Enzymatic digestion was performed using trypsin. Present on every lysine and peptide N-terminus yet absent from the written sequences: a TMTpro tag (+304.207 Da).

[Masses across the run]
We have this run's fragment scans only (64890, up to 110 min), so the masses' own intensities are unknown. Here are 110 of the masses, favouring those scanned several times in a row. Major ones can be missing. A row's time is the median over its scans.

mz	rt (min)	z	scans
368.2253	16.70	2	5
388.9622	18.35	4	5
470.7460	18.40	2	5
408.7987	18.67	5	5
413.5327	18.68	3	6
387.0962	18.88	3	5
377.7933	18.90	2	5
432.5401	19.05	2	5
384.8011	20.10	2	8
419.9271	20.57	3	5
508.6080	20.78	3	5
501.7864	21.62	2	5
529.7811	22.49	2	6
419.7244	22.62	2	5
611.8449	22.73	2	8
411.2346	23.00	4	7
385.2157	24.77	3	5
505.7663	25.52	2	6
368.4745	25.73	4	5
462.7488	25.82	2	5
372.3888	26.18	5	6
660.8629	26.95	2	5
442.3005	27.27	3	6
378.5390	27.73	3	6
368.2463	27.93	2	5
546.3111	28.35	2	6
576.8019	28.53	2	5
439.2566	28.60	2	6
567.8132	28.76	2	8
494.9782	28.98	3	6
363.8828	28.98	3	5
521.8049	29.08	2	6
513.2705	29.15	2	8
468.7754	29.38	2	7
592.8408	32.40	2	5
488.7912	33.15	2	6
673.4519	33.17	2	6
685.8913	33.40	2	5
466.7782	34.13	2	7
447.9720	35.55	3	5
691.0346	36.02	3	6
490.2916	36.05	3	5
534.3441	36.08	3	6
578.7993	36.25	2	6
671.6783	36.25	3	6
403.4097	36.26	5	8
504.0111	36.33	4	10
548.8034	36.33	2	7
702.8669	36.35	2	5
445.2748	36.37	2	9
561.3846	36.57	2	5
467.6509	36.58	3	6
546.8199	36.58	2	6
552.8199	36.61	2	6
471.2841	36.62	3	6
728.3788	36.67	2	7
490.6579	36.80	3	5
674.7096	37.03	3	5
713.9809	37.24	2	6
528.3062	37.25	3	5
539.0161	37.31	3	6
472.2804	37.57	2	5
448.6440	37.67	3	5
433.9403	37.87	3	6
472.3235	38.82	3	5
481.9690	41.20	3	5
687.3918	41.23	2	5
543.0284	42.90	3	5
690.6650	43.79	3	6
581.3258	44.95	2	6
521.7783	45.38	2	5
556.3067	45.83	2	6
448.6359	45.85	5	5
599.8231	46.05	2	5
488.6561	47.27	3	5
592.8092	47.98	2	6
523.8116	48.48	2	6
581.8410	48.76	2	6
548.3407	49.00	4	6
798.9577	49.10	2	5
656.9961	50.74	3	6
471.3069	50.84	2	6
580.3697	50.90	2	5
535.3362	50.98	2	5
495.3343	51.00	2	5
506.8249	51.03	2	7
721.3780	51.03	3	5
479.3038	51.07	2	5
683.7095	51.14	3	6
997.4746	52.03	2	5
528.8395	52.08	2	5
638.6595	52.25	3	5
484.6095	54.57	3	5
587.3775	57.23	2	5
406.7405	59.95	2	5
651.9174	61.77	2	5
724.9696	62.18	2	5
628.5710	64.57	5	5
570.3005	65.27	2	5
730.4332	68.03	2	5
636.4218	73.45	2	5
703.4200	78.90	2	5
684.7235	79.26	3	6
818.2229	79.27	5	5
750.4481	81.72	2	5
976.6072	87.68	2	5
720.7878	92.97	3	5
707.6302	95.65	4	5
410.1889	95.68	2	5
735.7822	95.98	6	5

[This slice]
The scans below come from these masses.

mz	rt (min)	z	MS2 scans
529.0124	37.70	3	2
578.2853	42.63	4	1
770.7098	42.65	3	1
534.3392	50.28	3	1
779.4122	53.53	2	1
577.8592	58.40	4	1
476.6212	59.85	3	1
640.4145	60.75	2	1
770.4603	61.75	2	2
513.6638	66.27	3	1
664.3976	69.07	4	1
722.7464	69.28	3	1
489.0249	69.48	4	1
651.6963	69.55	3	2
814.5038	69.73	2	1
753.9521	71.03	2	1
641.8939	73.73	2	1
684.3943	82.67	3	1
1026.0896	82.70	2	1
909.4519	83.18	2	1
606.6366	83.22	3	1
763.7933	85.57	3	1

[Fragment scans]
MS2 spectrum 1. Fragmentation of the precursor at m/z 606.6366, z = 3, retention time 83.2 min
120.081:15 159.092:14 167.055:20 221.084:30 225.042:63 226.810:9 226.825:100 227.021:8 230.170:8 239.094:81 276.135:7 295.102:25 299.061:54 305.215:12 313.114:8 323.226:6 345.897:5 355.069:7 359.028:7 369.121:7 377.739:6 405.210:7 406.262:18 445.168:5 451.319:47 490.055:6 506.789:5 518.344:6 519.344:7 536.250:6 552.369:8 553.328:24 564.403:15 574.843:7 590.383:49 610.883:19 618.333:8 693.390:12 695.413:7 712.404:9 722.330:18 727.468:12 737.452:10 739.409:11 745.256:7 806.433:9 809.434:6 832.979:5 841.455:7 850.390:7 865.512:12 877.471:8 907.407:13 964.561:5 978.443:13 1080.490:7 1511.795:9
Sequences that fit:
#1 TFWTAGQWMTER, probability 99%
Annotation: 120.081: imm. F, 159.092: imm. W, 305.215: tag ion, 405.210: y3, 406.262: b1, 536.250: y4, 553.328: b2, 722.330: y5, 739.409: b3, 850.390: y6, 907.407: y7, 978.443: y8

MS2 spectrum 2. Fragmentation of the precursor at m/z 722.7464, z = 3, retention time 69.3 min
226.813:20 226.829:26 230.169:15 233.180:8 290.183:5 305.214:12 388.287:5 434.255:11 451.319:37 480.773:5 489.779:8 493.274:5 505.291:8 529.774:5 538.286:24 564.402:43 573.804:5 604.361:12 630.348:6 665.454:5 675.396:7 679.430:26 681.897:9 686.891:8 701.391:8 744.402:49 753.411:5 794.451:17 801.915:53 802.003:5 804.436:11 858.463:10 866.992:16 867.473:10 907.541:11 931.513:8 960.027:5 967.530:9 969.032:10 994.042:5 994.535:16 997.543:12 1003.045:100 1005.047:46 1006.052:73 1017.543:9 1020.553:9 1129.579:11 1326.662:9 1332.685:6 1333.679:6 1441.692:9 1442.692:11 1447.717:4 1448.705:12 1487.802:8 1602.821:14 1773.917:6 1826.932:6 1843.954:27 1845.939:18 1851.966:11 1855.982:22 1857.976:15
Sequences that fit:
#1 EAVAERDAIIDDLK, probability 99%
Annotation: 305.214: tag ion, 434.255: b1, 451.319: y1, 480.773: b6 2+, 505.291: b2, 529.774: b7-NH3 2+, 538.286: b7 2+, 564.402: y2, 573.804: b8 2+, 604.361: b3, 630.348: b9 2+, 675.396: b4, 679.430: y3, 681.897: y9 2+, 686.891: b10 2+, 744.402: b11 2+, 794.451: y4, 801.915: b12 2+, 804.436: b5, 858.463: b13 2+, 866.992: y13 2+, 907.541: y5, 1129.579: b8-NH3, 1487.802: b11, 1602.821: b12

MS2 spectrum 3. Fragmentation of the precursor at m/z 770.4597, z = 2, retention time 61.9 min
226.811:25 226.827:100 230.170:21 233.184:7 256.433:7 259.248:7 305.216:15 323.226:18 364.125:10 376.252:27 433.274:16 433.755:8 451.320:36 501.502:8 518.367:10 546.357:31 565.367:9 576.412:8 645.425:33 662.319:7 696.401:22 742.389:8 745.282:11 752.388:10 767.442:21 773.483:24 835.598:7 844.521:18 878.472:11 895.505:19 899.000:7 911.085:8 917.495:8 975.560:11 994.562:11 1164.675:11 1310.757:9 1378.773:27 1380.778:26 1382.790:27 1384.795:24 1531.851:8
Sequences that fit:
#1 AGLVQAMNK, probability 99%
Annotation: 305.216: tag ion, 376.252: b1, 433.274: b2, 451.320: y1, 518.367: a3, 546.357: b3, 565.367: y2, 645.425: b4, 696.401: y3, 767.442: y4, 773.483: b5, 844.521: b6, 878.472: y5-NH3, 895.505: y5, 975.560: b7, 994.562: y6, 1164.675: y8

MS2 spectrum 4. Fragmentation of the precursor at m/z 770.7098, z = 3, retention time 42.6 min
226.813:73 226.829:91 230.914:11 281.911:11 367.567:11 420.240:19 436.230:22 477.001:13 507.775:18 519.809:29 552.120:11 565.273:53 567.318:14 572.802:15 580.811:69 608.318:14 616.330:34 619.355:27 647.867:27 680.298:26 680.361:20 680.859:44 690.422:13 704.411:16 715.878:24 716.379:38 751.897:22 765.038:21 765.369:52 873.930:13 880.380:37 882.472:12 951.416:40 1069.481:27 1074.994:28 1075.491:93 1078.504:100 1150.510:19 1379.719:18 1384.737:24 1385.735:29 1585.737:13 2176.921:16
Sequences that fit:
#1 RFHSQAEAQAAEDEFNR, probability 90%
Annotation: 436.230: y3, 507.775: b6-NH3 2+, 565.273: y4, 580.811: b7 2+, 616.330: b8 2+, 680.298: y5, 680.361: b9 2+, 715.878: b10 2+, 716.379: b10 2+ M+1, 765.038: p-NH3 3+, 765.369: p-NH3 3+ M+1, 880.380: y7, 951.416: y8, 1150.510: y10

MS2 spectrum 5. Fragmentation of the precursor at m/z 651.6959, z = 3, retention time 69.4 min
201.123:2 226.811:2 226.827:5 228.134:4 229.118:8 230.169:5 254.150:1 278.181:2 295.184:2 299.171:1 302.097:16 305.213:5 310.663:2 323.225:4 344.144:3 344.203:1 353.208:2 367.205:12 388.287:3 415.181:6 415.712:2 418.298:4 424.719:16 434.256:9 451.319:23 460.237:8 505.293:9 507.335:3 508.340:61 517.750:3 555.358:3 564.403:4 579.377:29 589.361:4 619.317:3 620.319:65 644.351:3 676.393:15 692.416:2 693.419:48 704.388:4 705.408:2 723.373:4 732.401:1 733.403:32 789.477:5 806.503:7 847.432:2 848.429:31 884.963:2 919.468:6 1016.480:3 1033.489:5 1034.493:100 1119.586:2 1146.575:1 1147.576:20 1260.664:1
Sequences that fit:
#1 EADIDADLINAGK, probability 99%
Annotation: 201.123: int. DI-CO, 228.134: int. IN, 229.118: int. DI, 299.171: int. INA, 302.097: int. DAD, 305.213: tag ion, 344.144: int. DID, 415.181: int. ADID, 434.256: b1, 451.319: y1, 505.293: b2, 508.340: y2, 579.377: y3, 620.319: b3, 676.393: y4-NH3, 693.419: y4, 705.408: a4, 733.403: b4, 789.477: y5-NH3, 806.503: y5, 848.429: b5, 919.468: b6, 1016.480: b7-H2O, 1034.493: b7, 1119.586: a8, 1147.576: b8, 1260.664: b9

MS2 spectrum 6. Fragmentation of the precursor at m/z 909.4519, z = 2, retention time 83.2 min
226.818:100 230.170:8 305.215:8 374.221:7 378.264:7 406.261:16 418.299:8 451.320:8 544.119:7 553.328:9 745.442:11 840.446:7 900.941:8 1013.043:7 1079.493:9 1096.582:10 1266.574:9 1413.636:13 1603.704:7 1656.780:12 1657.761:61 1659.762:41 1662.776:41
Sequences that fit:
#1 TFWTAGQWMTER, probability 90%
Annotation: 305.215: tag ion, 378.264: a1, 406.261: b1, 553.328: b2, 840.446: b4, 900.941: p-NH3 2+, 1079.493: y9, 1096.582: b7

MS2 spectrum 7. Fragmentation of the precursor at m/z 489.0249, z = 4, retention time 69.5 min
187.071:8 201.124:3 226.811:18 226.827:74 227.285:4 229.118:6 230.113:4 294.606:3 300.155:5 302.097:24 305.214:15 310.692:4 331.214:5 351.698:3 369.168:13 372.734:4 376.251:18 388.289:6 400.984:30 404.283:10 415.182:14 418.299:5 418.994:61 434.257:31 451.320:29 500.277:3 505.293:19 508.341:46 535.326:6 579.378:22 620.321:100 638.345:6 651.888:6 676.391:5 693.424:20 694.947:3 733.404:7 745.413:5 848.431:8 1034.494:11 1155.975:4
The same neutral mass as scan 5, at another charge and at about the same time. The peaks in common include scan 5's b3, b4, b5, b7, y1, y2, y3 and y4.
Sequences that fit:
#1 EADIDADLINAGK, probability 99%
Annotation: 187.071: int. AD, 201.124: int. DI-CO, 229.118: int. DI, 300.155: int. ADI, 302.097: int. DAD, 305.214: tag ion, 415.182: int. ADID, 434.257: b1, 451.320: y1, 505.293: b2, 508.341: y2, 579.378: y3, 620.321: b3, 676.391: y4-NH3, 693.424: y4, 733.404: b4, 848.431: b5, 1034.494: b7

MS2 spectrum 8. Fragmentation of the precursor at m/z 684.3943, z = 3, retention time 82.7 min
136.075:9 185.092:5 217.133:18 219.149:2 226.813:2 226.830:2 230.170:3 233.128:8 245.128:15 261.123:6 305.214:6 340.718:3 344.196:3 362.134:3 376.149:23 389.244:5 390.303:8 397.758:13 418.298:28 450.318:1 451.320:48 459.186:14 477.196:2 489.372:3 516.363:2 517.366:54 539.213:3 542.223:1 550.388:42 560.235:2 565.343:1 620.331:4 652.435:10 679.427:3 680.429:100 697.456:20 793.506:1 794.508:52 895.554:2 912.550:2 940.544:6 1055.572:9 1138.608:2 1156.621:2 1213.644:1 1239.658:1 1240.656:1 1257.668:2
Sequences that fit:
#1 IVYPYDTTPFVK, probability 99%
Annotation: 136.075: imm. Y, 217.133: int. PF-CO, 233.128: int. YP-CO, 245.128: int. PF, 261.123: int. YP, 305.214: tag ion, 340.718: y3-NH3 2+, 344.196: int. PFV, 376.149: int. PYD, 389.244: y4-NH3 2+, 390.303: a1, 397.758: y4 2+, 418.298: b1, 451.320: y1, 477.196: int. PYDT, 489.372: a2, 517.366: b2, 539.213: int. YPYD, 550.388: y2, 652.435: a3, 680.429: b3, 697.456: y3, 794.508: y4, 895.554: y5, 912.550: a5, 940.544: b5, 1055.572: b6, 1138.608: b7-H2O, 1156.621: b7, 1239.658: b8-H2O, 1240.656: b8-H2O M+1, 1257.668: b8

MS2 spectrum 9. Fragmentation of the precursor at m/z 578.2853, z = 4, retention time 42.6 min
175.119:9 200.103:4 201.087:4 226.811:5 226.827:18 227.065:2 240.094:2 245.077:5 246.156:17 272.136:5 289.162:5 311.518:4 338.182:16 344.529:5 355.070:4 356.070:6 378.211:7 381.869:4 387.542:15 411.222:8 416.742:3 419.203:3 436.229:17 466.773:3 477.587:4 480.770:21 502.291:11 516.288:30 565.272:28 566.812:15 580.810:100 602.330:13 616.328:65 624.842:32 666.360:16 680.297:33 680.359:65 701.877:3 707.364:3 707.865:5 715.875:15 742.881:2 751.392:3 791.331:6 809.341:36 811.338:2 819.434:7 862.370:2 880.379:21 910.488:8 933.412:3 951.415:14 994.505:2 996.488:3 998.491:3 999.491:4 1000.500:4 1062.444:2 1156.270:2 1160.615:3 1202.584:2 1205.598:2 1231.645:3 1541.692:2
Same neutral mass as scan 4, in a different charge state and at about the same time. The peaks in common include that scan's b8 2+, b9 2+, b10 2+, y3, y4, y5, y7 and y8.
Sequences that fit:
#1 RFHSQAEAQAAEDEFNR, probability 99%
Annotation: 175.119: y1, 200.103: int. QA, 201.087: int. AE, 227.065: int. ED-H2O, 245.077: int. ED, 272.136: y2-NH3, 289.162: y2, 344.529: b6 3+, 387.542: b7 3+, 411.222: b8 3+, 416.742: b4 2+, 419.203: y3-NH3, 436.229: y3, 477.587: b10 3+, 480.770: b5 2+, 516.288: b6 2+, 565.272: y4, 580.810: b7 2+, 616.328: b8 2+, 680.297: y5, 680.359: b9 2+, 707.364: b10-NH3 2+, 707.865: b10-NH3 2+ M+1, 715.875: b10 2+, 742.881: b11-NH3 2+, 751.392: b11 2+, 791.331: y6-H2O, 809.341: y6, 862.370: y7-H2O, 880.379: y7, 933.412: y8-H2O, 951.415: y8, 1062.444: y9-NH3, 1160.615: b7, 1231.645: b8

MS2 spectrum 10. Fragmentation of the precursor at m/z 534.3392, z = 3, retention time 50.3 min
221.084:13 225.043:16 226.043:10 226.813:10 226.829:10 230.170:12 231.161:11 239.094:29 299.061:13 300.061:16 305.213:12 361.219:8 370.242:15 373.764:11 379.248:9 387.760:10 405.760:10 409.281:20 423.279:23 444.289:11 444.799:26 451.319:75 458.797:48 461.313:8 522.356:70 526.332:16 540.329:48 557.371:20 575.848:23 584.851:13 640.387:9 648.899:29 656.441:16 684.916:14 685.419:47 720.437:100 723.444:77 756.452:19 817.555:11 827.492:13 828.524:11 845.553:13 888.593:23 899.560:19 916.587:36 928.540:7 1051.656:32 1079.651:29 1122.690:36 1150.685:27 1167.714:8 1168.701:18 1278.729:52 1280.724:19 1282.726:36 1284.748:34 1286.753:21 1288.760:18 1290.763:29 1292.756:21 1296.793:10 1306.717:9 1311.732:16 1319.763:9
Sequences that fit:
#1 RIVTAAYAK, probability 99%
Annotation: 231.161: b1 2+, 305.213: tag ion, 379.248: b4-NH3 2+, 387.760: b4 2+, 423.279: b5 2+, 451.319: y1, 458.797: b6 2+, 461.313: b1, 522.356: y2, 540.329: b7 2+, 557.371: b2-NH3, 575.848: b8 2+, 656.441: b3-NH3, 685.419: y3, 756.452: y4, 817.555: a5, 827.492: y5, 828.524: b5-NH3, 845.553: b5, 888.593: a6, 899.560: b6-NH3, 916.587: b6, 928.540: y6, 1051.656: a7, 1079.651: b7, 1122.690: y8-H2O, 1150.685: b8

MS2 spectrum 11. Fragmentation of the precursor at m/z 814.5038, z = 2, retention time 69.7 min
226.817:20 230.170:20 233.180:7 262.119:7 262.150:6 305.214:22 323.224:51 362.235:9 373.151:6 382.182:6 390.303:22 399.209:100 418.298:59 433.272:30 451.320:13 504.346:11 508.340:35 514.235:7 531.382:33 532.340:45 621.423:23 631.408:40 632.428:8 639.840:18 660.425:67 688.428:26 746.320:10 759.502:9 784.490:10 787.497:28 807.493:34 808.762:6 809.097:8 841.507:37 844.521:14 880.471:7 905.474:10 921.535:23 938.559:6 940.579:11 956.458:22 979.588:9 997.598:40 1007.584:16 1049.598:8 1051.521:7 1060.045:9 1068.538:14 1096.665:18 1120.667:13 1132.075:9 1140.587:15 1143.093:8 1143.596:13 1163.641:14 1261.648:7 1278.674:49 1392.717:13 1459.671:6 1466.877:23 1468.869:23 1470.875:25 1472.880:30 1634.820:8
Sequences that fit:
#1 GAVVGVGYLGK, probability 99%
Annotation: 305.214: tag ion, 362.235: b1, 433.272: b2, 451.320: y1, 504.346: a3, 508.340: y2, 532.340: b3, 621.423: y3, 631.408: b4, 688.428: b5, 759.502: a6, 784.490: y4, 787.497: b6, 841.507: y5, 844.521: b7, 940.579: y6, 979.588: a8, 997.598: y7, 1007.584: b8, 1096.665: y8, 1120.667: b9

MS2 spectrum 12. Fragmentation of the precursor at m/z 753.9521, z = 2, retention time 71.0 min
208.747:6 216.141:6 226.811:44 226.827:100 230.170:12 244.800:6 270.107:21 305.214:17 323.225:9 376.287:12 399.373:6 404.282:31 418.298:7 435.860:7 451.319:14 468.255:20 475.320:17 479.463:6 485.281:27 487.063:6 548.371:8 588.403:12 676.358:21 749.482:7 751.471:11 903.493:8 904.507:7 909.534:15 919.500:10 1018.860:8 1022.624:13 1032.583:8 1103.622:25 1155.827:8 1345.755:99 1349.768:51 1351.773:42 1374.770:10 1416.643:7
Sequences that fit:
#1 VALYSAIPVNR, probability 99%
Annotation: 305.214: tag ion, 376.287: a1, 404.282: b1, 468.255: y4-NH3, 475.320: b2, 485.281: y4, 588.403: b3, 751.471: b4, 909.534: b6, 919.500: y8, 1022.624: b7, 1032.583: y9, 1103.622: y10

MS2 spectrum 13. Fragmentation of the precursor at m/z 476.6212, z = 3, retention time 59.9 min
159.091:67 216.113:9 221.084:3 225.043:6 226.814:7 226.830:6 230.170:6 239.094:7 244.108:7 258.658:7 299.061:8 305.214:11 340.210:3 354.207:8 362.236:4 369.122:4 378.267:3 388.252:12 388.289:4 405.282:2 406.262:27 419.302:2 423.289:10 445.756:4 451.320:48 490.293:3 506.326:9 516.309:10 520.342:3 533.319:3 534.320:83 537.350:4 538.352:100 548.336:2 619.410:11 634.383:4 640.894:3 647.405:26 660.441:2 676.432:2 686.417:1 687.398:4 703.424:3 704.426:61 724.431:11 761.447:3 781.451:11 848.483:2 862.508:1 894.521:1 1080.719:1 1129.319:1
Sequences that fit:
#1 TQLGWSK, probability 99%
Annotation: 159.091: imm. W, 216.113: int. GW-CO, 244.108: int. GW, 305.214: tag ion, 354.207: y3-NH3 2+, 378.267: a1, 406.262: b1, 451.320: y1, 506.326: a2, 516.309: b2-H2O, 520.342: y2-H2O, 534.320: b2, 538.352: y2, 619.410: a3, 647.405: b3, 676.432: a4, 686.417: b4-H2O, 687.398: b4-NH3, 704.426: b4, 724.431: y3, 781.451: y4

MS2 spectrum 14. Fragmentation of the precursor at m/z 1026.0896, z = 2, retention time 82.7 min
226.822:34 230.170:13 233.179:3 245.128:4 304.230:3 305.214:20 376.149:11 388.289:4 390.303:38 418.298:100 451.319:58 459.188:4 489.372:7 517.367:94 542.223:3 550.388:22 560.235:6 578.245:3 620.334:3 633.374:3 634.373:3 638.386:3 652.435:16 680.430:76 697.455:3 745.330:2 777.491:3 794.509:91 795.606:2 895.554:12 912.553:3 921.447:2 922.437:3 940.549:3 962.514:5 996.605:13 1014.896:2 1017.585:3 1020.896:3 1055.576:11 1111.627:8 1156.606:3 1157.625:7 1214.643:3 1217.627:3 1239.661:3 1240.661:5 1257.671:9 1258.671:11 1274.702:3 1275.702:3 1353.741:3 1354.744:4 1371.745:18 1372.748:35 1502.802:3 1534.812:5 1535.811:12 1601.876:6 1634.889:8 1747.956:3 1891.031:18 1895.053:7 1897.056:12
The same neutral mass as scan 8, at another charge and at about the same time. Shared peaks include that scan's b5, b6, b8, y1, y2, y3, y4 and y5.
Sequences that fit:
#1 IVYPYDTTPFVK, probability 99%
Annotation: 245.128: int. PF, 305.214: tag ion, 376.149: int. PYD, 390.303: a1, 418.298: b1, 451.319: y1, 489.372: a2, 517.367: b2, 550.388: y2, 578.245: int. PYDTT, 652.435: a3, 680.430: b3, 697.455: y3, 777.491: b4, 794.509: y4, 895.554: y5, 912.553: a5, 940.549: b5, 996.605: y6, 1017.585: p-NH3 2+, 1055.576: b6, 1111.627: y7, 1239.661: b8-H2O, 1240.661: b8-H2O M+1, 1257.671: b8, 1258.671: b8 M+1, 1274.702: y8, 1275.702: y8 M+1, 1353.741: y9-H2O, 1354.744: y9-H2O M+1, 1371.745: y9, 1534.812: y10

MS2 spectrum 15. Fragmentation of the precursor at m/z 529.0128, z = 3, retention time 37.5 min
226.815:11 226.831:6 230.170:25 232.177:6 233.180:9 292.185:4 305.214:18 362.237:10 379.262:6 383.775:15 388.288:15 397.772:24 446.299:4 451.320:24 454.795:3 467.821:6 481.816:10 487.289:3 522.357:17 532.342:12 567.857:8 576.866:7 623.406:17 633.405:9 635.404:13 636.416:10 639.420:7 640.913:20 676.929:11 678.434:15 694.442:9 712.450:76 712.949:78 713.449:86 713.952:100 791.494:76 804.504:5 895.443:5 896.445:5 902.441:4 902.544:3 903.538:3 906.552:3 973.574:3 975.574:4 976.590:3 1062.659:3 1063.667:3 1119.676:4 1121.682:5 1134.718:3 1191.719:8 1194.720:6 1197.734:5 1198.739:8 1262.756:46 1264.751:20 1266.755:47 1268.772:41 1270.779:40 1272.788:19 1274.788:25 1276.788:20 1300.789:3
Sequences that fit:
#1 GKPATAK, probability 99%
Annotation: 305.214: tag ion, 362.237: b1, 397.772: b2 2+, 446.299: b3 2+, 451.320: y1, 481.816: b4 2+, 522.357: y2, 532.342: b5 2+, 567.857: b6 2+, 623.406: y3, 694.442: y4, 791.494: y5, 1063.667: b5, 1134.718: b6

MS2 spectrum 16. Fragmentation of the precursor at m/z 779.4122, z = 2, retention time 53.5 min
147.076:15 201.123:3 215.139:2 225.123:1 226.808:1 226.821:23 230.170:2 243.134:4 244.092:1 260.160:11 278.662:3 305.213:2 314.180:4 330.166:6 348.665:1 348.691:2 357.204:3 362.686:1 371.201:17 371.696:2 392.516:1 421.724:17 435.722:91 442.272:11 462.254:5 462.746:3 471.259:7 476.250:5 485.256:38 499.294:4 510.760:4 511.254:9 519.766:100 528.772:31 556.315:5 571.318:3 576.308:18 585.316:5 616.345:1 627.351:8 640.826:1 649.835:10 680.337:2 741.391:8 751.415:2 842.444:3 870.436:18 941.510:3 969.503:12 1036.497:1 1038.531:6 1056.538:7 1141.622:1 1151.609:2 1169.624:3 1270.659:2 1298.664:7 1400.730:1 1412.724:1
Sequences that fit:
#1 HGGANEVSLEIQ, probability 99%
Annotation: 147.076: y1, 201.123: int. SL, 243.134: y2-NH3, 244.092: int. NE, 260.160: y2, 305.213: tag ion, 330.166: int. SLE, 435.722: b6 2+, 442.272: b1, 476.250: b7-H2O 2+, 485.256: b7 2+, 499.294: b2, 519.766: b8-H2O 2+, 528.772: b8 2+, 556.315: b3, 576.308: b9-H2O 2+, 585.316: b9 2+, 627.351: b4, 640.826: b10-H2O 2+, 649.835: b10 2+, 741.391: b5, 842.444: a6, 870.436: b6, 941.510: a7, 969.503: b7, 1038.531: b8-H2O, 1056.538: b8, 1141.622: a9, 1151.609: b9-H2O, 1169.624: b9, 1270.659: a10, 1298.664: b10

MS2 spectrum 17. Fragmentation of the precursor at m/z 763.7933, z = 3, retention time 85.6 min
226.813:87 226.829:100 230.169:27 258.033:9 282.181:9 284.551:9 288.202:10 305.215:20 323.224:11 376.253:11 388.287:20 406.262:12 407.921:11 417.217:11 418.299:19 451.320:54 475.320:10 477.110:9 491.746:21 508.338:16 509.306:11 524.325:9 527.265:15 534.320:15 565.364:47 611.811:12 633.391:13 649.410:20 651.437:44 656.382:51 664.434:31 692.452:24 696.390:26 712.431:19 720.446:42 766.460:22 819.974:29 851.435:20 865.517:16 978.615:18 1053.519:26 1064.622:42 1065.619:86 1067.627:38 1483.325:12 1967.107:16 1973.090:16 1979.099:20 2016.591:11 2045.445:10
Sequences that fit:
#1 TQVMKDLVDSLK, probability 99%
Annotation: 305.215: tag ion, 406.262: b1, 451.320: y1, 534.320: b2, 633.391: b3, 651.437: y3, 656.382: b6 2+, 766.460: y4, 819.974: b9 2+, 978.615: y6

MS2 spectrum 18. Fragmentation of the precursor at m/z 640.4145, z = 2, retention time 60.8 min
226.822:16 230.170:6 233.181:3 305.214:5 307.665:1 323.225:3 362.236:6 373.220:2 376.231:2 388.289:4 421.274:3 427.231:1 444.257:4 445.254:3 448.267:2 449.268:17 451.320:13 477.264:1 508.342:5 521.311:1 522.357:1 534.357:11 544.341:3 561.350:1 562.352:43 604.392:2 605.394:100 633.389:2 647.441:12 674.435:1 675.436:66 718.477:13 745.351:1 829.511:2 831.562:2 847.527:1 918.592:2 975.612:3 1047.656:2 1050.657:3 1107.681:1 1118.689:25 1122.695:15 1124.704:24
Sequences that fit:
#1 GSLLPGK, probability 85%
#2 GSILPGK, probability 10%
Annotation (top candidate): 305.214: tag ion, 362.236: b1, 421.274: a2, 449.268: b2, 451.320: y1, 508.342: y2, 534.357: a3, 544.341: b3-H2O, 562.352: b3, 605.394: y3, 647.441: a4, 675.436: b4, 718.477: y4, 829.511: b6, 831.562: y5, 918.592: y6

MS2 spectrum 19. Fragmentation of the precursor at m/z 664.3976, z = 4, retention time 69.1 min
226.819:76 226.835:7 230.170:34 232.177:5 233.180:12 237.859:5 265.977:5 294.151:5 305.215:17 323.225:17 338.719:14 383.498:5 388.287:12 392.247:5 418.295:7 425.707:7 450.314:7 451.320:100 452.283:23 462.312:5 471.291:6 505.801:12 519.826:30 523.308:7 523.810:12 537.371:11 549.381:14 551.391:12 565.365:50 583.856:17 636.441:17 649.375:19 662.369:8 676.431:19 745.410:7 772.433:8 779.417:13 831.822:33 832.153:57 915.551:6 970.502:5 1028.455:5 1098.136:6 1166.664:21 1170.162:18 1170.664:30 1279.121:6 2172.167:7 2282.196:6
Sequences that fit:
#1 SVKDQMMETLKK, probability 99%
Annotation: 305.215: tag ion, 392.247: b1, 451.320: y1, 462.312: b3 2+, 519.826: b4 2+, 549.381: y4 2+, 583.856: b5 2+, 649.375: b6 2+, 779.417: b8 2+

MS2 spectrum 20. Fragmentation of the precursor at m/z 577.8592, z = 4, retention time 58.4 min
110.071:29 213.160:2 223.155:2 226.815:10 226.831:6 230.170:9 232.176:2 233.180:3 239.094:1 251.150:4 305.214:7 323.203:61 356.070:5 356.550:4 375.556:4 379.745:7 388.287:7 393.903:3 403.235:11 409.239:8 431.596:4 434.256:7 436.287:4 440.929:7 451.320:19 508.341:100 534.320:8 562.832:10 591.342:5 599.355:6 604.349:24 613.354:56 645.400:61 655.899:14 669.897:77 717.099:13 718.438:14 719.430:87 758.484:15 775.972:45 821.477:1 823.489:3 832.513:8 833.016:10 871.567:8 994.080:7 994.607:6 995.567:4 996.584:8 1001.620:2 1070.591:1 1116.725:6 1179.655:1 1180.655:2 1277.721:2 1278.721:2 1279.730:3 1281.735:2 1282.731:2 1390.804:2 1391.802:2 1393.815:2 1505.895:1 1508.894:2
Sequences that fit:
#1 ESNKGTIVLLHGK, probability 99%
Annotation: 110.071: imm. H, 213.160: int. IV, 223.155: int. LH-CO, 251.150: int. LH, 305.214: tag ion, 323.203: y3 2+, 379.745: y4 2+, 434.256: b1, 436.287: y5 2+, 451.320: y1, 508.341: y2, 534.320: b4 2+, 562.832: b5 2+, 604.349: b6-H2O 2+, 613.354: b6 2+, 645.400: y3, 669.897: b7 2+, 719.430: b8 2+, 758.484: y4, 775.972: b9 2+, 832.513: b10 2+, 833.016: b10 2+ M+1, 871.567: y5

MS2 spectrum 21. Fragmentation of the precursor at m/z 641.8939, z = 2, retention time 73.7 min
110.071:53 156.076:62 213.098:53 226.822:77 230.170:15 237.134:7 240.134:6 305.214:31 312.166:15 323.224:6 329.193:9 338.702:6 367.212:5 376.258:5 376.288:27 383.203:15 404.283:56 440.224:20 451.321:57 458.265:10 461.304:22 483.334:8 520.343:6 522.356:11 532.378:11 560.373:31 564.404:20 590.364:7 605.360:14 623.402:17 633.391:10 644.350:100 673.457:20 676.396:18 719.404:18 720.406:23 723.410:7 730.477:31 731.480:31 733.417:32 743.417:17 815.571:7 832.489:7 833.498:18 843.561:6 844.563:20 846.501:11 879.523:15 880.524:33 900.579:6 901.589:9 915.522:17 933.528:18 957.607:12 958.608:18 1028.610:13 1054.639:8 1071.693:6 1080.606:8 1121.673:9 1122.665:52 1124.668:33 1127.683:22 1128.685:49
Sequences that fit:
#1 VGVIGIGGLGH, probability 99%
Annotation: 110.071: imm. H, 156.076: y1, 213.098: y2, 305.214: tag ion, 376.288: a1, 383.203: y4, 404.283: b1, 440.224: y5, 461.304: b2, 532.378: a3, 560.373: b3, 673.457: b4, 723.410: y8, 730.477: b5, 815.571: a6, 843.561: b6, 900.579: b7, 957.607: b8

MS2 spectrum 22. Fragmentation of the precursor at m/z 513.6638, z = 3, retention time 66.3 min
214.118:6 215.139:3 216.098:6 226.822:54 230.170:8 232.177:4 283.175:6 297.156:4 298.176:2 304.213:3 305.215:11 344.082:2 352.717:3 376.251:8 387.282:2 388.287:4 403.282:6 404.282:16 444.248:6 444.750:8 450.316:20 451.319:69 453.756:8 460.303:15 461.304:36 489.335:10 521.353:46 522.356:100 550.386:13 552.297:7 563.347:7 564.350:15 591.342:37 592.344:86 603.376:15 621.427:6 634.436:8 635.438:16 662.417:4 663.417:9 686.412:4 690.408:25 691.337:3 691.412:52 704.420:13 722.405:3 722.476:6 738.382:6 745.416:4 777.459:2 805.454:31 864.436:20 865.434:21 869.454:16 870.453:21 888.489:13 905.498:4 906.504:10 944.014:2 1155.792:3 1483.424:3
Sequences that fit:
#1 AINTLTAVK, probability 99%
Annotation: 305.215: tag ion, 376.251: b1, 451.319: y1, 489.335: b2, 550.386: y2, 603.376: b3, 621.427: y3, 686.412: b4-H2O, 704.420: b4, 722.476: y4
Likely co-fragmented peptide: VGMVNTLAK, charge 3, m/z 514.32; its peaks: 461.304: b2, 522.356: y2, 592.344: b3, 635.438: y3, 691.412: b4, 805.454: b5, 906.504: b6

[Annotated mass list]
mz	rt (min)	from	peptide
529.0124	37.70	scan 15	GKPATAK
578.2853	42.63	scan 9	RFHSQAEAQAAEDEFNR
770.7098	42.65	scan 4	RFHSQAEAQAAEDEFNR
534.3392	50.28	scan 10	RIVTAAYAK
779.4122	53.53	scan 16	HGGANEVSLEIQ
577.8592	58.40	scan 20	ESNKGTIVLLHGK
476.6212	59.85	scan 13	TQLGWSK
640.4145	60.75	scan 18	GSLLPGK
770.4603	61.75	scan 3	AGLVQAMNK
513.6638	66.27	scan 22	AINTLTAVK
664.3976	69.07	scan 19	SVKDQMMETLKK
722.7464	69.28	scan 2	EAVAERDAIIDDLK
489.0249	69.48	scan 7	EADIDADLINAGK
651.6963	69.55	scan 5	EADIDADLINAGK
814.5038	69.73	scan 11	GAVVGVGYLGK
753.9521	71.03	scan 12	VALYSAIPVNR
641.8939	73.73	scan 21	VGVIGIGGLGH
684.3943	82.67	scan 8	IVYPYDTTPFVK
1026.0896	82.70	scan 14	IVYPYDTTPFVK
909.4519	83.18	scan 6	TFWTAGQWMTER
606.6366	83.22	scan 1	TFWTAGQWMTER
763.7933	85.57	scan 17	TQVMKDLVDSLK